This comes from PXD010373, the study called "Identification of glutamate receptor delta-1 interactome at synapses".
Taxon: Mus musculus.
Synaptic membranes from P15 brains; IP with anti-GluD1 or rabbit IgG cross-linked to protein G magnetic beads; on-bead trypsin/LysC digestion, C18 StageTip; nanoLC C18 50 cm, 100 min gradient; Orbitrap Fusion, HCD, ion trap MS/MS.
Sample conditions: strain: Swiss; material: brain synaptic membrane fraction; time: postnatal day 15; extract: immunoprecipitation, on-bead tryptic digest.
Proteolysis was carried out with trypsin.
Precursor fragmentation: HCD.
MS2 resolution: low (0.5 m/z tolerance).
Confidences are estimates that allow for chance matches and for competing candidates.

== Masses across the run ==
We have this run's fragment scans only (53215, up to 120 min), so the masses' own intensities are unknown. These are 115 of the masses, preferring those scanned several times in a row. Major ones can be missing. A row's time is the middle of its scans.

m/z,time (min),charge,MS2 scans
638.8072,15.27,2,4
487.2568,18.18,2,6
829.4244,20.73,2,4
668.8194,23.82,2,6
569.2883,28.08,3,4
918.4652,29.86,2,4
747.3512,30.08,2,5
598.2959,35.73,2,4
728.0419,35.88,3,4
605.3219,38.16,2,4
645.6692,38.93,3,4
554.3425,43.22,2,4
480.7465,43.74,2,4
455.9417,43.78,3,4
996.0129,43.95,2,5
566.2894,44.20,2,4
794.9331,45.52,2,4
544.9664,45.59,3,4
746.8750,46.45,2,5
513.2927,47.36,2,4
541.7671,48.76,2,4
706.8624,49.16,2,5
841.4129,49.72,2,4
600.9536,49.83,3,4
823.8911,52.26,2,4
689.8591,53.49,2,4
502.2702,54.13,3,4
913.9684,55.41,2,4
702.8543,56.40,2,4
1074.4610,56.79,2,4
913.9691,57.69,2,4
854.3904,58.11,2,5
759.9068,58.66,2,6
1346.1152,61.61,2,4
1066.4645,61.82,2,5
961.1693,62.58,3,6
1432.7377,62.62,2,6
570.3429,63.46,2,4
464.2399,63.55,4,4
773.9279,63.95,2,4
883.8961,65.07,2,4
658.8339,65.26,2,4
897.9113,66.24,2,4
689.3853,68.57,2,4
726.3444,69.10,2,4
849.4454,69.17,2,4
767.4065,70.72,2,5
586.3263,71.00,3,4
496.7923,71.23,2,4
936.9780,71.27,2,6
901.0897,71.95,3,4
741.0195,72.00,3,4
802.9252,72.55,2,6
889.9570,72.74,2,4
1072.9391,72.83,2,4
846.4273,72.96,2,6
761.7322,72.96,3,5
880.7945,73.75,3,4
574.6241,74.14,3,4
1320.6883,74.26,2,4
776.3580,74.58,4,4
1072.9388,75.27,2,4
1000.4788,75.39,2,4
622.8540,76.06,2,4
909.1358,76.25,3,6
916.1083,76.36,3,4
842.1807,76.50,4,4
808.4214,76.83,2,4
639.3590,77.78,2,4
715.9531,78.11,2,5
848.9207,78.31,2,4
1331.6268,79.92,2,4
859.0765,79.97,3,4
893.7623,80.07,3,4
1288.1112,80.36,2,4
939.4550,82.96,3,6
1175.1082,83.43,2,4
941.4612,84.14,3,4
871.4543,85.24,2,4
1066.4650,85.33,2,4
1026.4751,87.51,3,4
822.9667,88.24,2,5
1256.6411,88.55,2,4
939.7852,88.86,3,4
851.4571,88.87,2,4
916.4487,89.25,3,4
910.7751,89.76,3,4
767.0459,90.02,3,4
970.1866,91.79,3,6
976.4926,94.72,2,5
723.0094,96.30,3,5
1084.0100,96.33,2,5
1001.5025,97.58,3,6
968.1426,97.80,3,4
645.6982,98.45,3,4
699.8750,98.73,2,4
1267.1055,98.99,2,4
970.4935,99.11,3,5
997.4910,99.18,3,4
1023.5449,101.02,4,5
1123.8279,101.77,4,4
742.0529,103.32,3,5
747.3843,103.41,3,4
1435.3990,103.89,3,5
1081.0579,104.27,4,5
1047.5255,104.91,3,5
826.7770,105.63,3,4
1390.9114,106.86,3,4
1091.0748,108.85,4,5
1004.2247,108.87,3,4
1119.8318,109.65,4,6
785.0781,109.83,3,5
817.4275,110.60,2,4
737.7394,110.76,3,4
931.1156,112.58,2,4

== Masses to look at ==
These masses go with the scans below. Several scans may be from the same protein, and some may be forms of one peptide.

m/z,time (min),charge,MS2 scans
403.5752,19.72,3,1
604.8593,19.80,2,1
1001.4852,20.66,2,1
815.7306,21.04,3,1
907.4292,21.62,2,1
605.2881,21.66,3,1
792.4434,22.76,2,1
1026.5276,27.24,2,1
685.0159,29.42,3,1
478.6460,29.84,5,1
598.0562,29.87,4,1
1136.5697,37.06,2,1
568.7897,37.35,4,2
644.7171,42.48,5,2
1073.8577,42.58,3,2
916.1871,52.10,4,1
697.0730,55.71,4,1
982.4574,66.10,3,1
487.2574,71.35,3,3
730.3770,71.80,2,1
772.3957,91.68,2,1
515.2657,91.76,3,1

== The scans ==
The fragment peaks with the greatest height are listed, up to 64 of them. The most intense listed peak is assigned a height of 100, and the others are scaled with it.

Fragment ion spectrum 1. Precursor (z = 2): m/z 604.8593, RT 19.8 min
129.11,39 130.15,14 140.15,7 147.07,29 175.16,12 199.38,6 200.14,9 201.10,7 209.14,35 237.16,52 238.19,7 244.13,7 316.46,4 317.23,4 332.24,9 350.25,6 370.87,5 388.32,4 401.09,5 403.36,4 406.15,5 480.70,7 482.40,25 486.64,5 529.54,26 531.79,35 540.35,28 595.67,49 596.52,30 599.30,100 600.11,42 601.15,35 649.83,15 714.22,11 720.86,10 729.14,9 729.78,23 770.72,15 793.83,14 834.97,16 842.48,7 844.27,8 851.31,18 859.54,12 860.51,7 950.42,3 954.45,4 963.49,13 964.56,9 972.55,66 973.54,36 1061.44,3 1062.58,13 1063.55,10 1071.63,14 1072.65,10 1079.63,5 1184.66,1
Possible identities:
1) HVLTGREVAVK (near certain, 99%)
From: Serine/threonine-protein kinase MARK1 (Mark1, Q8VHJ5)
Explained peaks: 129.11 = y1-H2O, 147.07 = y1, 209.14 = a2, 237.16 = b2, 317.23 = y3, 332.24 = b3-H2O, 350.25 = b3, 370.87 = y7-H2O²⁺, 482.40 = b9²⁺, 531.79 = b10²⁺, 595.67 = precursor-H2O²⁺, 842.48 = y8-NH3, 859.54 = y8, 860.51 = y8+i, 954.45 = y9-H2O, 963.49 = b9, 964.56 = b9+i, 972.55 = y9, 973.54 = y9+i, 1062.58 = b10, 1063.55 = b10+i, 1071.63 = y10, 1072.65 = y10+i

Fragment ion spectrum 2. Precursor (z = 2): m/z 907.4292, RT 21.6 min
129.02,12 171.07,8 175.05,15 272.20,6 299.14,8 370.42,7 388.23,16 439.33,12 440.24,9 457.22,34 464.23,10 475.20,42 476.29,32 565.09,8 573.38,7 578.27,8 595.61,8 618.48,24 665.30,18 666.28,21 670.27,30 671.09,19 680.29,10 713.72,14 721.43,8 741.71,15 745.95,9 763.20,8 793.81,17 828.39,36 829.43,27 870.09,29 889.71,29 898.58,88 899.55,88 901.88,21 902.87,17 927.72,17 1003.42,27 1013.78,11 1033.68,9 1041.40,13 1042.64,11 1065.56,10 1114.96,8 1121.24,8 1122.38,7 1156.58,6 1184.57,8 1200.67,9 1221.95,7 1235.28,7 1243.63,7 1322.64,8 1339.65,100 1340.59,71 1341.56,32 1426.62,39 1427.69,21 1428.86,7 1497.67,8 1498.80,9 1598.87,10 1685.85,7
Possible identities:
1) KSTASPSNNVYSGGSMAR (near certain, 99%)
From: Serine/threonine-protein kinase MARK1 (Mark1, Q8VHJ5)
Explained peaks: 175.05 = y1, 299.14 = b3-H2O, 388.23 = b4, 457.22 = b5-H2O, 464.23 = y4, 475.20 = b5, 578.27 = y6, 665.30 = y7, 670.27 = y13²⁺, 828.39 = y8, 898.58 = precursor-H2O²⁺, 1041.40 = y10, 1339.65 = y13, 1340.59 = y13+i, 1426.62 = y14, 1427.69 = y14+i, 1497.67 = y15, 1498.80 = y15+i, 1598.87 = y16, 1685.85 = y17

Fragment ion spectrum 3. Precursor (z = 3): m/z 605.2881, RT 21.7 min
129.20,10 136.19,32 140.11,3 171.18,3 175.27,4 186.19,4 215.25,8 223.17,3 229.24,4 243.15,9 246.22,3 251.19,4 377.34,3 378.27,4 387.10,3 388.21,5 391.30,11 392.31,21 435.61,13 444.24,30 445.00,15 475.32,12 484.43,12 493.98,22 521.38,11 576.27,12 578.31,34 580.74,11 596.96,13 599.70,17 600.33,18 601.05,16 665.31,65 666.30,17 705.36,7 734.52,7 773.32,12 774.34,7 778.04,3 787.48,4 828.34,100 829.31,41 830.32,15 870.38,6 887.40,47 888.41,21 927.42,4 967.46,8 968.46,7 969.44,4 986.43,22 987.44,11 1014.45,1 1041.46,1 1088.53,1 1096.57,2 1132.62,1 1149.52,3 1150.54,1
The same neutral mass as scan 2, at another charge and at about the same time. Recurring here: that scan's b4, b5, y1, y7, y8 and y10.
Possible identities:
1) KSTASPSNNVYSGGSMAR (near certain, 99%)
From: Serine/threonine-protein kinase MARK1 (Mark1, Q8VHJ5)
Explained peaks: 136.19 = Imm-Y, 175.27 = y1, 246.22 = y2, 377.34 = y3, 387.10 = b8²⁺, 388.21 = b4, 435.61 = b9-H2O²⁺ or b9-NH3²⁺, 444.24 = b9²⁺, 475.32 = b5, 493.98 = b10²⁺, 521.38 = y5 or y10²⁺, 578.31 = y6 or y11²⁺, 599.70 = precursor-H2O³⁺, 665.31 = y7, 666.30 = y7+i, 773.32 = b8, 774.34 = b8+i, 828.34 = y8, 829.31 = y8+i, 870.38 = b9-NH3, 887.40 = b9, 888.41 = b9+i, 927.42 = y9, 986.43 = b10, 987.44 = b10+i, 1041.46 = y10, 1149.52 = b11, 1150.54 = b11+i

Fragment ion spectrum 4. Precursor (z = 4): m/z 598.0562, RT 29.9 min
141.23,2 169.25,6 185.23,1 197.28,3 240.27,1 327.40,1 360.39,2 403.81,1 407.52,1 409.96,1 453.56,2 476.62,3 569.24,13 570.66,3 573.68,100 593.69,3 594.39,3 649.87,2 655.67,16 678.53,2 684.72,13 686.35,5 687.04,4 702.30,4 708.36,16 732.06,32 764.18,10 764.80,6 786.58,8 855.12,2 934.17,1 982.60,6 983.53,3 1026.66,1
Possible identities:
1) VPAASPSAHSISASTPDRTHFPR (near certain, 99%)
From: a variant or close relative of Serine/threonine-protein kinase MARK1 (Mark1, Q8VHJ5)
Explained peaks: 169.25 = a2, 197.28 = b2, 593.69 = precursor-H2O⁴⁺, 655.67 = y18³⁺, 684.72 = y19³⁺, 686.35 = y12²⁺, 708.36 = y20³⁺, 764.18 = y22³⁺, 786.58 = y14²⁺, 855.12 = y15²⁺, 982.60 = y18²⁺

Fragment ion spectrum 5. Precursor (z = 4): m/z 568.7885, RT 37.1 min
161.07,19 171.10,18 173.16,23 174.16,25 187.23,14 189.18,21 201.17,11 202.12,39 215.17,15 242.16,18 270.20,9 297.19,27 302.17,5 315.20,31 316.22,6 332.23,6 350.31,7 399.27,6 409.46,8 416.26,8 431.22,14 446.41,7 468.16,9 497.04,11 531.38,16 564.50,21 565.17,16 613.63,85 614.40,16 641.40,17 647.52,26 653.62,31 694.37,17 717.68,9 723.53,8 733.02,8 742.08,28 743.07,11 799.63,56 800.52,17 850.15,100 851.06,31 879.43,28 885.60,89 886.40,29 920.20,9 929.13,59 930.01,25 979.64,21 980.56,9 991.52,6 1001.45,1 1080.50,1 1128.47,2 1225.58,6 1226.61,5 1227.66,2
Possible identities:
1) NSITSATDEQPHIGNYRLQK (near certain, 99%)
From: Serine/threonine-protein kinase MARK1 (Mark1, Q8VHJ5)
Explained peaks: 174.16 = a2, 202.12 = b2, 297.19 = b3-H2O, 315.20 = b3, 399.27 = b4-NH3, 409.46 = y10³⁺, 416.26 = b4, 565.17 = y9²⁺, 613.63 = y10²⁺, 641.40 = b12²⁺, 653.62 = y17³⁺, 733.02 = y12-H2O²⁺, 742.08 = y12²⁺, 799.63 = y13²⁺, 850.15 = y14²⁺, 885.60 = y15²⁺, 920.20 = y16-H2O²⁺, 929.13 = y16²⁺, 979.64 = y17²⁺, 991.52 = y8, 1225.58 = y10, 1226.61 = y10+i

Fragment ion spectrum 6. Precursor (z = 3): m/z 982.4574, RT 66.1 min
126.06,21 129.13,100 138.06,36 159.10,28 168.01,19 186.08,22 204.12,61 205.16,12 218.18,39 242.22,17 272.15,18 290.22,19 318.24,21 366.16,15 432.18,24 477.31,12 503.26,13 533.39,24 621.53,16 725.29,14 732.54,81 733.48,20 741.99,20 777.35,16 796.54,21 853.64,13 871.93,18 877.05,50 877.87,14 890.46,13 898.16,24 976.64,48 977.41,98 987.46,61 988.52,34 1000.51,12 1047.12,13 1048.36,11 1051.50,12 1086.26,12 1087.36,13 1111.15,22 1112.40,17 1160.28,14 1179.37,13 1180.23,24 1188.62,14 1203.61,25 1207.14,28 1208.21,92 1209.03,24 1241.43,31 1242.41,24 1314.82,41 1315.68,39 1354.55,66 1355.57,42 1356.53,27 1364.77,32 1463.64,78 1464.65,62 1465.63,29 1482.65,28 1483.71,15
Possible identities:
1) WMNVGHEEEELKPYSEPELDLSDAK (near certain, 99%)
From: Serine/threonine-protein kinase MARK1 (Mark1, Q8VHJ5)
Explained peaks: 129.13 = y1-H2O, 159.10 = Imm-W, 218.18 = y2, 318.24 = b2, 432.18 = b3, 503.26 = a4, 533.39 = y5, 621.53 = b10²⁺, 725.29 = b6, 732.54 = y13²⁺, 741.99 = b12²⁺, 796.54 = y14²⁺, 871.93 = b14²⁺ or b22³⁺, 877.05 = y23³⁺, 890.46 = y8, 976.64 = precursor-H2O³⁺, 987.46 = y9, 988.52 = y9+i, 1111.15 = y19²⁺, 1112.40 = b9, 1179.37 = y20²⁺, 1203.61 = y11, 1207.14 = b20²⁺, 1208.21 = y21²⁺, 1241.43 = b10, 1242.41 = b10+i, 1314.82 = y23²⁺, 1354.55 = b11, 1355.57 = b11+i, 1364.77 = b23²⁺, 1463.64 = y13, 1464.65 = y13+i, 1482.65 = b12, 1483.71 = b12+i

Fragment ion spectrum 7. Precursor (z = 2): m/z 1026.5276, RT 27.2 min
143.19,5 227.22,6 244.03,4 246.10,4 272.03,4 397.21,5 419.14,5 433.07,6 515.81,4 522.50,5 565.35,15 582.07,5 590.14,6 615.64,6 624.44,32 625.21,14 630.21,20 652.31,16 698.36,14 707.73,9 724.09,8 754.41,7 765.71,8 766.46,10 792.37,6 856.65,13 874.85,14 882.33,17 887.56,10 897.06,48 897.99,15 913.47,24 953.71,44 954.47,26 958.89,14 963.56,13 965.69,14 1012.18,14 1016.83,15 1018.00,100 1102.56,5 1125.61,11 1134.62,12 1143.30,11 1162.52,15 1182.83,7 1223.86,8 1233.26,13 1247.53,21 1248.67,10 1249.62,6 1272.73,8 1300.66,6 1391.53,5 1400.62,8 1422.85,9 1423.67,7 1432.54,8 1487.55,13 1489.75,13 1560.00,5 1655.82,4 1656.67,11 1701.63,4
Possible identities:
1) SRPSSDLNNSTLQSPAHLK (near certain, 99%)
From: Serine/threonine-protein kinase MARK1 (Mark1, Q8VHJ5)
Explained peaks: 227.22 = b2-NH3, 244.03 = b2, 397.21 = y3, 565.35 = y5, 630.21 = b6, 652.31 = y6, 856.65 = y16²⁺, 897.06 = b17²⁺, 953.71 = b18²⁺, 1272.73 = b12, 1400.62 = b13, 1422.85 = y13, 1423.67 = y13+i, 1487.55 = b14, 1655.82 = b16

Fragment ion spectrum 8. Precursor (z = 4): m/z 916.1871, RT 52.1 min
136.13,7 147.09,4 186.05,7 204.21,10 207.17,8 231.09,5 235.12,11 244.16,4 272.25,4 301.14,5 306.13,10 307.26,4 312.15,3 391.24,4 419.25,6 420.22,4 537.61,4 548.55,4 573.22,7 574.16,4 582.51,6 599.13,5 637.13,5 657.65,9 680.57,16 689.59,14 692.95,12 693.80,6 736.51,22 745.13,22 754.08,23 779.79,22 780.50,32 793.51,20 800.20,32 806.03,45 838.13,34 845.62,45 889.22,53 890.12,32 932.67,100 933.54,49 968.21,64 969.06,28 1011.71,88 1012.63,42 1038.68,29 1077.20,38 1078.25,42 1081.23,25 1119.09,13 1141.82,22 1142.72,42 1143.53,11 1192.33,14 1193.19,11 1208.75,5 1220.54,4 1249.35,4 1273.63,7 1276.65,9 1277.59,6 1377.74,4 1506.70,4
Possible identities:
1) YAALQNGRDSSLTEMSASSMSSAGSTVASAGPSARPR selected as M+3 (near certain, 98%)
From: Serine/threonine-protein kinase MARK1 (Mark1, Q8VHJ5)
Explained peaks: 207.17 = a2, 235.12 = b2, 272.25 = y2, 306.13 = b3, 391.24 = a4, 419.25 = b4, 582.51 = b11²⁺, 657.65 = y14²⁺, 680.57 = b13-H2O²⁺, 689.59 = b13²⁺, 692.95 = y15²⁺, 736.51 = y16²⁺, 754.08 = b14²⁺, 779.79 = y17²⁺, 793.51 = y8-H2O, 845.62 = y18²⁺, 889.22 = y19²⁺, 932.67 = y20²⁺, 968.21 = y21²⁺, 1011.71 = y22²⁺, 1077.20 = y23²⁺, 1081.23 = y33³⁺, 1141.82 = y24²⁺, 1192.33 = y25²⁺, 1276.65 = b12, 1277.59 = b12+i, 1377.74 = b13, 1506.70 = b14

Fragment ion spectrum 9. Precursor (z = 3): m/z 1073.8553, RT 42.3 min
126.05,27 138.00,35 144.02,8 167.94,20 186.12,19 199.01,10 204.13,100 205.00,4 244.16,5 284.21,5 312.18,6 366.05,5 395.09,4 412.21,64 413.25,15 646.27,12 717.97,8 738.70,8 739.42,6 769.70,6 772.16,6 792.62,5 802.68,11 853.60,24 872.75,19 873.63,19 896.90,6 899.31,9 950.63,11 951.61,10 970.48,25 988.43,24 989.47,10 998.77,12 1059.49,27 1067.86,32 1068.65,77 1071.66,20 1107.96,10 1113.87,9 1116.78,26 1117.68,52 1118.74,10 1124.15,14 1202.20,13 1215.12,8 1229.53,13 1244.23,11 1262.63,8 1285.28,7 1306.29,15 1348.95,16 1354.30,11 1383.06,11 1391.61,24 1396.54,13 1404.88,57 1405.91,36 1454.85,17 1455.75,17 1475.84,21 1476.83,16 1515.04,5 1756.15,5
Possible identities:
1) TPLPTVNERDTENHTSVDGYTETHIPPAK (very likely, 90%)
From: Serine/threonine-protein kinase MARK1 (Mark1, Q8VHJ5)
Explained peaks: 199.01 = b2, 284.21 = a3, 312.18 = b3, 395.09 = y4-NH3, 412.21 = y4, 413.25 = y4+i, 802.68 = b14²⁺, 853.60 = b15²⁺ or b23³⁺, 896.90 = b16²⁺, 899.31 = b24³⁺, 970.48 = y26³⁺, 998.77 = y18²⁺, 1067.86 = precursor-H2O³⁺, 1113.87 = b20²⁺, 1229.53 = b22²⁺, 1306.29 = y23²⁺, 1404.88 = b25²⁺, 1454.85 = y26²⁺

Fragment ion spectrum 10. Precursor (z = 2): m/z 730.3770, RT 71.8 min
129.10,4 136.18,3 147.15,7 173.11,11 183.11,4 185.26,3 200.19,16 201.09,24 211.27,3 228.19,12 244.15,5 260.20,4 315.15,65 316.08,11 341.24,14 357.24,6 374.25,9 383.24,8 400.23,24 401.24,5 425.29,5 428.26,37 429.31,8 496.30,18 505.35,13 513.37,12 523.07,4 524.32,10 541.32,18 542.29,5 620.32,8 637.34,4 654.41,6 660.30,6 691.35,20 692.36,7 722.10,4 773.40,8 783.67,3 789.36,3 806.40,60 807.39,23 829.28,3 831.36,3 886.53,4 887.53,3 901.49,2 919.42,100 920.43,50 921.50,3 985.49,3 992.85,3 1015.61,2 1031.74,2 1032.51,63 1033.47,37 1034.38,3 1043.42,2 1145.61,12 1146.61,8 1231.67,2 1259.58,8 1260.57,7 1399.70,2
Possible identities:
1) AENLLLDADMNIK (near certain, 99%)
From: Serine/threonine-protein kinase MARK1 (Mark1, Q8VHJ5) (or a close relative)
Explained peaks: 129.10 = y1-H2O, 147.15 = y1, 173.11 = a2, 183.11 = b2-H2O, 201.09 = b2, 260.20 = y2, 315.15 = b3, 357.24 = y3-NH3, 374.25 = y3, 400.23 = a4, 428.26 = b4, 429.31 = b4+i, 505.35 = y4, 513.37 = a5, 524.32 = b5-NH3, 541.32 = b5, 542.29 = b5+i, 620.32 = y5, 637.34 = b6-NH3, 654.41 = b6, 691.35 = y6, 692.36 = y6+i, 789.36 = y7-NH3, 806.40 = y7, 807.39 = y7+i, 901.49 = y8-H2O, 919.42 = y8, 920.43 = y8+i, 1015.61 = y9-NH3, 1032.51 = y9, 1033.47 = y9+i, 1145.61 = y10, 1146.61 = y10+i, 1259.58 = y11, 1260.57 = y11+i

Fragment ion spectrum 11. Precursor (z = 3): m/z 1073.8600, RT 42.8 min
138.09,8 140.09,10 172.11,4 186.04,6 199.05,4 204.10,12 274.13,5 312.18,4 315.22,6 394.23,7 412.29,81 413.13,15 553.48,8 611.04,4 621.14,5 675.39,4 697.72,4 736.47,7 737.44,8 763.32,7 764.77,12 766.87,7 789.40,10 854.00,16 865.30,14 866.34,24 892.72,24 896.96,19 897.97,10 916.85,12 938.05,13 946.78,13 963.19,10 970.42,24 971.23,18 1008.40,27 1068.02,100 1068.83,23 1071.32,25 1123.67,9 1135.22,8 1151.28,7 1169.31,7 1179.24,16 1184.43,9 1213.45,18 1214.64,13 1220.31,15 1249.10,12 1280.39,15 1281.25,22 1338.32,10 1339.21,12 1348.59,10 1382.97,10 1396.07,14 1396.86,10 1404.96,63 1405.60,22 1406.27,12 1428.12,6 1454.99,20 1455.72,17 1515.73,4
The same precursor as scan 9. Shared peaks include that scan's b2, b3, b16²⁺, b25²⁺, y4, y26²⁺ and y26³⁺.
Possible identities:
1) TPLPTVNERDTENHTSVDGYTETHIPPAK (near certain, 99%)
From: Serine/threonine-protein kinase MARK1 (Mark1, Q8VHJ5)
Explained peaks: 199.05 = b2, 312.18 = b3, 315.22 = y3, 394.23 = y4-H2O, 412.29 = y4, 413.13 = y4+i, 763.32 = y7, 896.96 = b16²⁺, 946.78 = b17²⁺, 970.42 = y26³⁺, 1008.40 = b9, 1068.02 = precursor-H2O³⁺, 1123.67 = b10, 1184.43 = y21²⁺, 1213.45 = y11, 1214.64 = y11+i, 1249.10 = y22²⁺, 1339.21 = b24-H2O²⁺, 1348.59 = b24²⁺, 1396.07 = b25-NH3²⁺ or b25-H2O²⁺, 1404.96 = b25²⁺, 1406.27 = y25²⁺, 1454.99 = y26²⁺

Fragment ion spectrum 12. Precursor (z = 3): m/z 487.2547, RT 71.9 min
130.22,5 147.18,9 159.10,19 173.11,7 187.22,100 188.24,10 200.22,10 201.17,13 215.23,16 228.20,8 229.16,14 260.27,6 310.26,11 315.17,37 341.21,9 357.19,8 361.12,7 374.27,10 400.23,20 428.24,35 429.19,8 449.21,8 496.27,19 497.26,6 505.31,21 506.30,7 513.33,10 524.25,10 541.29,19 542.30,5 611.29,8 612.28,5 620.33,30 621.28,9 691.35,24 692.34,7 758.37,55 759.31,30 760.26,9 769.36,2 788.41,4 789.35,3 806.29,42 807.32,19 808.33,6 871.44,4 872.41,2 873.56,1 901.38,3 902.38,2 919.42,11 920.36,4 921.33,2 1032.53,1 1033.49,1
The same neutral mass as scan 10, at another charge and at about the same time. The peaks in common include scan 10's y2, y3, y4, y5, y6, y7, y8 and y9.
Possible identities:
1) AENLLLDADMNIK (near certain, 99%)
From: Serine/threonine-protein kinase MARK1 (Mark1, Q8VHJ5) (or a close relative)
Explained peaks: 147.18 = y1, 173.11 = a2, 201.17 = b2, 260.27 = y2, 315.17 = b3, 357.19 = y3-NH3, 374.27 = y3, 400.23 = a4, 428.24 = b4, 429.19 = b4+i, 505.31 = y4, 506.30 = y4+i, 513.33 = a5, 524.25 = b5-NH3, 541.29 = b5, 542.30 = b5+i, 620.33 = y5, 621.28 = y5+i, 691.35 = y6, 692.34 = y6+i, 769.36 = b7, 788.41 = y7-H2O, 806.29 = y7, 807.32 = y7+i, 901.38 = y8-H2O, 902.38 = y8-H2O+i, 919.42 = y8, 920.36 = y8+i, 1032.53 = y9, 1033.49 = y9+i

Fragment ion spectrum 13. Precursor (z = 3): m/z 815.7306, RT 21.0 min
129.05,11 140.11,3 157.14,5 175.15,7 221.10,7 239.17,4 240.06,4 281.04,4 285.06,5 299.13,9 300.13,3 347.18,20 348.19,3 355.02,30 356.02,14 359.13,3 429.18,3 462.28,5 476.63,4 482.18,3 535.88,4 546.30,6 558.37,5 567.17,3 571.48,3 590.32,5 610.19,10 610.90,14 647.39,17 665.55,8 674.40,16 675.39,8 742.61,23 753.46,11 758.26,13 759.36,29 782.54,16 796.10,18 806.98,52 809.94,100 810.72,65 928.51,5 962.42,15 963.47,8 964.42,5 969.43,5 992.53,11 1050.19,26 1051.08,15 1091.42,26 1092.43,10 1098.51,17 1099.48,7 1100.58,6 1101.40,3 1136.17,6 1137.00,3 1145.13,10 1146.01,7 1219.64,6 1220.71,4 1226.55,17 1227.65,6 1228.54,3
Possible identities:
1) RPQANSVESEQKEEWGKDTAR (near certain, 99%)
From: Serine/threonine-protein kinase MARK1 (Mark1, Q8VHJ5)
Explained peaks: 129.05 = a1, 157.14 = y1-H2O, 175.15 = y1, 347.18 = y3, 462.28 = y4, 546.30 = y9²⁺, 567.17 = b5, 590.32 = y5, 610.19 = y10²⁺, 647.39 = y6, 674.40 = y11²⁺, 742.61 = b13²⁺, 753.46 = b7, 782.54 = y13²⁺, 806.98 = b14²⁺, 809.94 = precursor-H2O³⁺, 928.51 = b16²⁺, 962.42 = y8, 963.47 = y8+i, 969.43 = b9, 992.53 = b17²⁺, 1050.19 = b18²⁺, 1091.42 = y9, 1092.43 = y9+i, 1098.51 = b10, 1099.48 = b10+i, 1145.13 = y20²⁺, 1219.64 = y10, 1220.71 = y10+i, 1226.55 = b11, 1227.65 = b11+i

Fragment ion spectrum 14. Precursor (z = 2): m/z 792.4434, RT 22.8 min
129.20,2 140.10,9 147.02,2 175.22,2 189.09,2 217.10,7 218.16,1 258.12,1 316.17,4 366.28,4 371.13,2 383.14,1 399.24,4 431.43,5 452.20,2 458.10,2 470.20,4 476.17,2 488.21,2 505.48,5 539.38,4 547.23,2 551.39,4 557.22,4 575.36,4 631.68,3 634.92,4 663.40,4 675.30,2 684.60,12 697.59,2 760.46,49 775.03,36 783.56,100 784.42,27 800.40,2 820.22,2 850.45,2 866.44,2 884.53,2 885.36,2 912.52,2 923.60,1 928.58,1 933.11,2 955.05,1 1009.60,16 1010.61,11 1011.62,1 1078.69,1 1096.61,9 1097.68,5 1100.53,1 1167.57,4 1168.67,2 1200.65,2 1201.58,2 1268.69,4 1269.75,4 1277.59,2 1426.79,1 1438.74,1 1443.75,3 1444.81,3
Possible identities:
1) SEVTASPLVGPDRKK (near certain, 99%)
From: Serine/threonine-protein kinase MARK1 (Mark1, Q8VHJ5)
Explained peaks: 189.09 = a2, 217.10 = b2, 316.17 = b3, 399.24 = b4-H2O, 431.43 = y3, 470.20 = b5-H2O, 488.21 = b5, 505.48 = y9²⁺, 557.22 = b6-H2O, 575.36 = b6, 634.92 = y12²⁺, 684.60 = y13²⁺, 783.56 = precursor-H2O²⁺, 866.44 = b9-H2O, 884.53 = b9, 1009.60 = y9, 1010.61 = y9+i, 1096.61 = y10, 1097.68 = y10+i, 1167.57 = y11, 1168.67 = y11+i, 1268.69 = y12, 1269.75 = y12+i

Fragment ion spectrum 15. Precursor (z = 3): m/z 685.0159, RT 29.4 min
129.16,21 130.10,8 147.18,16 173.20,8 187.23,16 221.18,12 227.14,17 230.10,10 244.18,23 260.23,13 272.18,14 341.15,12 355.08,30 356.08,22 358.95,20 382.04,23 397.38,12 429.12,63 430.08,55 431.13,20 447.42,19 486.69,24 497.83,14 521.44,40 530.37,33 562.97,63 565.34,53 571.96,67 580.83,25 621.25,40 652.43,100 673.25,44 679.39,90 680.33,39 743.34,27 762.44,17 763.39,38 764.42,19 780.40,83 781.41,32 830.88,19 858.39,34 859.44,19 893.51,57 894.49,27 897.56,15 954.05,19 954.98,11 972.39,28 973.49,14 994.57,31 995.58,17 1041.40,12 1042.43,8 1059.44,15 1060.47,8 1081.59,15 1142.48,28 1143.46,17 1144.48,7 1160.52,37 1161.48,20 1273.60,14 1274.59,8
Against scan 7, this peptide measures about 0.99 Da heavier. Shared peaks include scan 7's b2, b17²⁺, b18²⁺, y3, y5 and y6.
Possible identities:
1) SRPSSDLN(deam)NSTLQSPAHLK (very likely, 85%)
2) SRPSSDLNN(deam)STLQSPAHLK (long shot, 15%)
From: Serine/threonine-protein kinase MARK1 (Mark1, Q8VHJ5)
Explained peaks for the leading candidate: 129.16 = y1-H2O, 147.18 = y1, 227.14 = b2-NH3, 244.18 = b2, 260.23 = y2, 341.15 = b3, 397.38 = y3, 447.42 = y8²⁺, 486.69 = b9²⁺, 497.83 = y9²⁺, 521.44 = b10-H2O²⁺, 530.37 = b10²⁺, 565.34 = y5, 571.96 = y16³⁺ or b11-H2O²⁺, 580.83 = b11²⁺, 652.43 = y6, 679.39 = precursor-H2O³⁺, 743.34 = b7, 762.44 = y7-H2O, 763.39 = y7-NH3, 764.42 = y7-NH3+i, 780.40 = y7, 781.41 = y7+i, 858.39 = b8, 859.44 = b8+i, 893.51 = y8, 894.49 = y8+i, 897.56 = b17²⁺, 954.05 = b18²⁺, 972.39 = b9, 973.49 = b9+i, 994.57 = y9, 995.58 = y9+i, 1059.44 = b10, 1060.47 = b10+i, 1081.59 = y10, 1142.48 = b11-H2O, 1143.46 = b11-H2O+i, 1160.52 = b11, 1161.48 = b11+i, 1273.60 = b12, 1274.59 = b12+i

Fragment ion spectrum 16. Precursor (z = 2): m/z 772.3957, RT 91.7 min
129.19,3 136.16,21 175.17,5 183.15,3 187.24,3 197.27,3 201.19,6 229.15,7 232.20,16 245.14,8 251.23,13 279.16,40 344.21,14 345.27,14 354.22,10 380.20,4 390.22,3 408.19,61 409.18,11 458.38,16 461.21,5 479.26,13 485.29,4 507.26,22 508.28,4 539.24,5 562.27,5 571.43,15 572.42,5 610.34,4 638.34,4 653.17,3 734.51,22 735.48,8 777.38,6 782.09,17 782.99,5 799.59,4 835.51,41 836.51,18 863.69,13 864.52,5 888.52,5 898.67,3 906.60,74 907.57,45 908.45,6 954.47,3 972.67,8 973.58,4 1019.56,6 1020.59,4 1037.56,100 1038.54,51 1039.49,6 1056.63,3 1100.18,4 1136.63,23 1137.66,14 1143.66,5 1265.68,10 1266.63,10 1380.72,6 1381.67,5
Possible identities:
1) YDEVMATYILLGR (near certain, 99%)
From: Serine/threonine-protein kinase MARK1 (Mark1, Q8VHJ5)
Explained peaks: 175.17 = y1, 232.20 = y2, 251.23 = a2, 279.16 = b2, 345.27 = y3, 380.20 = a3, 390.22 = b3-H2O, 408.19 = b3, 409.18 = b3+i, 458.38 = y4, 479.26 = a4, 507.26 = b4, 508.28 = b4+i, 571.43 = y5, 572.42 = y5+i, 610.34 = a5, 638.34 = b5, 734.51 = y6, 735.48 = y6+i, 835.51 = y7, 836.51 = y7+i, 888.52 = y8-H2O, 906.60 = y8, 907.57 = y8+i, 1019.56 = y9-H2O, 1037.56 = y9, 1038.54 = y9+i, 1136.63 = y10, 1137.66 = y10+i, 1265.68 = y11, 1266.63 = y11+i, 1380.72 = y12, 1381.67 = y12+i

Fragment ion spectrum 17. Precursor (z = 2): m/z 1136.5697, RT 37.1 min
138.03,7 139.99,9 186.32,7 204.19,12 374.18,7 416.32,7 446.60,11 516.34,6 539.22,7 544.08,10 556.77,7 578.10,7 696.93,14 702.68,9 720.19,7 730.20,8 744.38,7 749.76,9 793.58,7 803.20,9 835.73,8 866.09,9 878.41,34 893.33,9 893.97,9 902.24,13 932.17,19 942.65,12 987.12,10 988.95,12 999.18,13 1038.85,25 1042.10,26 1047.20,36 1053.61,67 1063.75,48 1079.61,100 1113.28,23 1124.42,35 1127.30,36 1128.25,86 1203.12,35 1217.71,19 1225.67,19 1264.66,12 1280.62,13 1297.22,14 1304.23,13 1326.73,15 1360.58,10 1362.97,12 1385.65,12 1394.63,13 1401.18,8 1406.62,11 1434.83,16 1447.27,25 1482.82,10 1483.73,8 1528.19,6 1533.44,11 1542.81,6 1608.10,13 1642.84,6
Possible identities:
1) NSITSATDEQPHIGNYRLQK (near certain, 99%)
From: Serine/threonine-protein kinase MARK1 (Mark1, Q8VHJ5)
Explained peaks: 416.32 = b4, 544.08 = y4, 803.20 = y6-H2O, 878.41 = y7, 902.24 = b9-NH3, 1047.20 = b10, 1063.75 = b19²⁺, 1079.61 = y19²⁺, 1127.30 = precursor-H2O²⁺, 1225.67 = y10, 1394.63 = b13, 1482.82 = y12, 1483.73 = y12+i

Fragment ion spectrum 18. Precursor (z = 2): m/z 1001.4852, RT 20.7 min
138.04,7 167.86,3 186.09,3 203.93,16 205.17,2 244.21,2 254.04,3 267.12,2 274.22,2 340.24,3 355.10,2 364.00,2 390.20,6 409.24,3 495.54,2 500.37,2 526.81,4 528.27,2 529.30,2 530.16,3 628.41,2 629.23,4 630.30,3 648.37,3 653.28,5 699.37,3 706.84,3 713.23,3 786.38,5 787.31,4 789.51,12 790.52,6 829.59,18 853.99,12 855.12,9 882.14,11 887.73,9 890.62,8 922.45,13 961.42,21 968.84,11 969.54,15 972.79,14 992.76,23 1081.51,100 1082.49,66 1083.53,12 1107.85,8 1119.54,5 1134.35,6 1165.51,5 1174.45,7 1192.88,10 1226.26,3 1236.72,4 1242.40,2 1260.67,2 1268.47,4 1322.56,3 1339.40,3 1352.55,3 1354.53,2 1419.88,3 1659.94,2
Against scan 13, this peptide measures about 443.21 Da lighter. Recurring here: that scan's b9. Shifted by that mass: that scan's y6 to 203.93 (y2 here), y9 to 648.37 (y5 here).
Possible identities:
1) RPQANSVESEQKEEWGK (very likely, 90%)
From: Serine/threonine-protein kinase MARK1 (Mark1, Q8VHJ5)
Explained peaks: 186.09 = y2-H2O, 203.93 = y2, 254.04 = b2, 364.00 = b3-H2O, 390.20 = y3, 648.37 = y5, 882.14 = b8, 969.54 = b9, 1081.51 = b10-NH3, 1082.49 = b10-NH3+i, 1354.53 = b12

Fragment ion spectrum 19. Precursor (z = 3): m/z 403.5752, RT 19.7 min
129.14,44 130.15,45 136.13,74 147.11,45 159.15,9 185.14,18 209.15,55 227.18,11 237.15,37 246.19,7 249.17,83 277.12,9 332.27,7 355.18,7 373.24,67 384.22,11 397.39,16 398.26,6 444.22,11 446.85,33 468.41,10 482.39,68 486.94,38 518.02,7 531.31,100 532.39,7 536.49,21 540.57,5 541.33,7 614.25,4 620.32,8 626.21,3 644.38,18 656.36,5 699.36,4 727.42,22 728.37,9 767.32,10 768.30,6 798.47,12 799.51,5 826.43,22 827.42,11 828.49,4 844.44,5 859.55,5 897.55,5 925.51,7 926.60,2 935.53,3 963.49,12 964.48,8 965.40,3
The same neutral mass as scan 1, in a different charge state and at about the same time. The peaks in common include scan 1's b2, b9, b9²⁺, y1 and y8.
Possible identities:
1) HVLTGREVAVK (near certain, 99%)
From: Serine/threonine-protein kinase MARK1 (Mark1, Q8VHJ5)
Explained peaks: 129.14 = y1-H2O, 147.11 = y1, 159.15 = y3²⁺, 209.15 = a2, 237.15 = b2, 246.19 = y2, 332.27 = b3-H2O, 397.39 = b7²⁺, 446.85 = b8²⁺, 482.39 = b9²⁺, 486.94 = y9²⁺, 536.49 = y10²⁺, 859.55 = y8, 963.49 = b9, 964.48 = b9+i

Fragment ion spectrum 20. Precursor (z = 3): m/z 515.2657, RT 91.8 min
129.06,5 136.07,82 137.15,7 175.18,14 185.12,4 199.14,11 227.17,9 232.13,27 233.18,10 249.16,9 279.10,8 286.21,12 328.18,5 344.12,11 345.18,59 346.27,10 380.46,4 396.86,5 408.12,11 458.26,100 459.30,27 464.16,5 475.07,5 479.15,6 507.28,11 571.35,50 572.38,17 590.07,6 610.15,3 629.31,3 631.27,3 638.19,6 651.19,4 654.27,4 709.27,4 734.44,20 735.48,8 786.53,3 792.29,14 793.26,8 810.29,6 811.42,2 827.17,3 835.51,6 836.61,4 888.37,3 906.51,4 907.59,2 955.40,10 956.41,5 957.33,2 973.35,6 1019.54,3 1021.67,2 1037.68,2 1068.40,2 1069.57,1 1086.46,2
The same neutral mass as scan 16, in a different charge state and at about the same time. The peaks in common include that scan's y2, y3, y4, y5, y6, y7, y8 and y9.
Possible identities:
1) YDEVMATYILLGR (near certain, 99%)
From: Serine/threonine-protein kinase MARK1 (Mark1, Q8VHJ5)
Explained peaks: 136.07 = Imm-Y, 175.18 = y1, 232.13 = y2, 279.10 = b2, 286.21 = y5²⁺, 328.18 = y3-NH3, 345.18 = y3, 408.12 = b3, 458.26 = y4, 459.30 = y4+i, 507.28 = b4, 571.35 = y5, 572.38 = y5+i, 638.19 = b5, 709.27 = b6, 734.44 = y6, 735.48 = y6+i, 792.29 = b7-H2O, 793.26 = b7-H2O+i, 810.29 = b7, 811.42 = b7+i, 835.51 = y7, 836.61 = y7+i, 906.51 = y8, 907.59 = y8+i, 955.40 = b8-H2O, 956.41 = b8-H2O+i, 973.35 = b8, 1019.54 = y9-H2O, 1037.68 = y9, 1086.46 = b9

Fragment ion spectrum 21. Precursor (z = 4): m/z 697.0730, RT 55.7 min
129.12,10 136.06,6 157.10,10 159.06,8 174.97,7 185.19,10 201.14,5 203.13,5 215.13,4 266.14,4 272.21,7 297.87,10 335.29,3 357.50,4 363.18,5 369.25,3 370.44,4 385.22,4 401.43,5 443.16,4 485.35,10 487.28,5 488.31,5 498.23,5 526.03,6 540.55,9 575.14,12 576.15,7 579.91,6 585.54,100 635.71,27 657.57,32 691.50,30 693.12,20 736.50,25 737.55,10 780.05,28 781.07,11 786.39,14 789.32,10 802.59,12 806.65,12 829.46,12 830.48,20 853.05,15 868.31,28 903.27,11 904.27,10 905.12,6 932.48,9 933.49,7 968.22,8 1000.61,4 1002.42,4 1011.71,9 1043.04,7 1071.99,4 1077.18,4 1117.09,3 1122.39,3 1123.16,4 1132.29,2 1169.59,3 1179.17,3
Possible identities:
1) DSSLTEMSASSMSSAGSTVASAGPSARPR (near certain, 99%)
From: Serine/threonine-protein kinase MARK1 (Mark1, Q8VHJ5)
Explained peaks: 157.10 = y1-H2O, 185.19 = b2-H2O, 203.13 = b2, 272.21 = y2, 385.22 = b4-H2O, 485.35 = y10²⁺ or y16-H2O³⁺, 585.54 = y12²⁺, 657.57 = y14²⁺, 693.12 = y15²⁺, 736.50 = y16²⁺, 780.05 = y17²⁺, 932.48 = y20²⁺, 968.22 = y21²⁺, 1011.71 = y22²⁺, 1043.04 = b23-H2O²⁺, 1077.18 = y23²⁺, 1169.59 = y12

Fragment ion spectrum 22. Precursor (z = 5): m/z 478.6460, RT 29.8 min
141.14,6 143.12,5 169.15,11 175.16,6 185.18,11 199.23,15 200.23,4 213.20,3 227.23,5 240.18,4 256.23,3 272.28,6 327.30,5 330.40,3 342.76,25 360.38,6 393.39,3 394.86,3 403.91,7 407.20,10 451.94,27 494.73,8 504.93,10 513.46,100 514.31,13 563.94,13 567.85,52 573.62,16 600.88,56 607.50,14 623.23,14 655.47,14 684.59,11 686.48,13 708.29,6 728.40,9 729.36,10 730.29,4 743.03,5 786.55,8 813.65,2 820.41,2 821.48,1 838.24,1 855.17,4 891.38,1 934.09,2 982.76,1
The same neutral mass as scan 4, at another charge and at about the same time. The peaks in common include that scan's y12²⁺, y14²⁺, y15²⁺, y18³⁺, y19³⁺ and y20³⁺.
Possible identities:
1) VPAASPSAHSISASTPDRTHFPR (near certain, 99%)
From: a variant or close relative of Serine/threonine-protein kinase MARK1 (Mark1, Q8VHJ5)
Explained peaks: 169.15 = a2, 175.16 = y1, 240.18 = a3, 272.28 = y2, 407.20 = y6²⁺, 513.46 = y8²⁺, 563.94 = y9²⁺, 607.50 = y10²⁺, 623.23 = y17³⁺ or b14-H2O²⁺, 655.47 = y18³⁺, 684.59 = y19³⁺, 686.48 = y12²⁺, 708.29 = y20³⁺, 743.03 = y13²⁺, 786.55 = y14²⁺, 855.17 = y15²⁺, 934.09 = y17²⁺

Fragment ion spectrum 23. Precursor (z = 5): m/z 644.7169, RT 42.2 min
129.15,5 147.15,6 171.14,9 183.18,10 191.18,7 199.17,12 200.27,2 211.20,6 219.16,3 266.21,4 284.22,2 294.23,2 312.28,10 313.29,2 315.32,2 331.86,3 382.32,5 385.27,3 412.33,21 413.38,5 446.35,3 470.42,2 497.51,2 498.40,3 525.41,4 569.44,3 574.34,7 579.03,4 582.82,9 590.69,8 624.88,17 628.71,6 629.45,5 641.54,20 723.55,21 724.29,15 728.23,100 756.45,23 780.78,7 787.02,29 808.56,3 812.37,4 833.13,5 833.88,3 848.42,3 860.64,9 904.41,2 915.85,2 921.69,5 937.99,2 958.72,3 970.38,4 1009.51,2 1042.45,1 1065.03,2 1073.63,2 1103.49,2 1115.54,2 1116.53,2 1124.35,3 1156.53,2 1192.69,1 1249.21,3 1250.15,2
The same neutral mass as scan 9, at another charge and at about the same time. The peaks in common include scan 9's b2, b3 and y4.
Possible identities:
1) TPLPTVNERDTENHTSVDGYTETHIPPAK (near certain, 99%)
From: Serine/threonine-protein kinase MARK1 (Mark1, Q8VHJ5)
Explained peaks: 129.15 = y1-H2O, 147.15 = y1, 171.14 = a2, 199.17 = b2, 284.22 = a3, 294.23 = b3-H2O, 312.28 = b3, 315.32 = y3, 331.86 = y6²⁺, 382.32 = y7²⁺, 412.33 = y4, 413.38 = y4+i, 525.41 = y5, 641.54 = precursor-H2O⁵⁺, 723.55 = b7, 808.56 = y15²⁺, 1249.21 = y22²⁺

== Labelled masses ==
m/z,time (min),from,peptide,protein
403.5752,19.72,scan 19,HVLTGREVAVK,Mark1
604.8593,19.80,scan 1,HVLTGREVAVK,Mark1
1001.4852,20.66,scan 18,RPQANSVESEQKEEWGK,Mark1
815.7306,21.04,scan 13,RPQANSVESEQKEEWGKDTAR,Mark1
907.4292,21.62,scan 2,KSTASPSNNVYSGGSMAR,Mark1
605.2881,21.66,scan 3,KSTASPSNNVYSGGSMAR,Mark1
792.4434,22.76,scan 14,SEVTASPLVGPDRKK,Mark1
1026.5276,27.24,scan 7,SRPSSDLNNSTLQSPAHLK,Mark1
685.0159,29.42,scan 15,SRPSSDLN(deam)NSTLQSPAHLK (site uncertain),Mark1
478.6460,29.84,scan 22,VPAASPSAHSISASTPDRTHFPR,a variant or close relative of Mark1
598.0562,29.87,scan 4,VPAASPSAHSISASTPDRTHFPR,a variant or close relative of Mark1
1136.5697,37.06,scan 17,NSITSATDEQPHIGNYRLQK,Mark1
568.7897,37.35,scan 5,NSITSATDEQPHIGNYRLQK,Mark1
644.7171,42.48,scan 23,TPLPTVNERDTENHTSVDGYTETHIPPAK,Mark1
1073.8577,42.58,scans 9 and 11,TPLPTVNERDTENHTSVDGYTETHIPPAK,Mark1
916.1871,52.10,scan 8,YAALQNGRDSSLTEMSASSMSSAGSTVASAGPSARPR selected as M+3,Mark1
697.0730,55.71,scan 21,DSSLTEMSASSMSSAGSTVASAGPSARPR,Mark1
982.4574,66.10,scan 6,WMNVGHEEEELKPYSEPELDLSDAK,Mark1
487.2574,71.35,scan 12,AENLLLDADMNIK,Mark1 (or a close relative)
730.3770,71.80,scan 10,AENLLLDADMNIK,Mark1 (or a close relative)
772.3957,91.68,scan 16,YDEVMATYILLGR,Mark1
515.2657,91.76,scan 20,YDEVMATYILLGR,Mark1

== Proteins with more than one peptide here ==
- Scans 1, 2, 3, 4, 5, 6, 7, 8, 9, 10, 11, 12, 13, 14, 15, 16, 17, 18, 19, 20, 21, 22 and 23: 14 peptides of Serine/threonine-protein kinase MARK1 (Mark1, Q8VHJ5) or of its close relatives.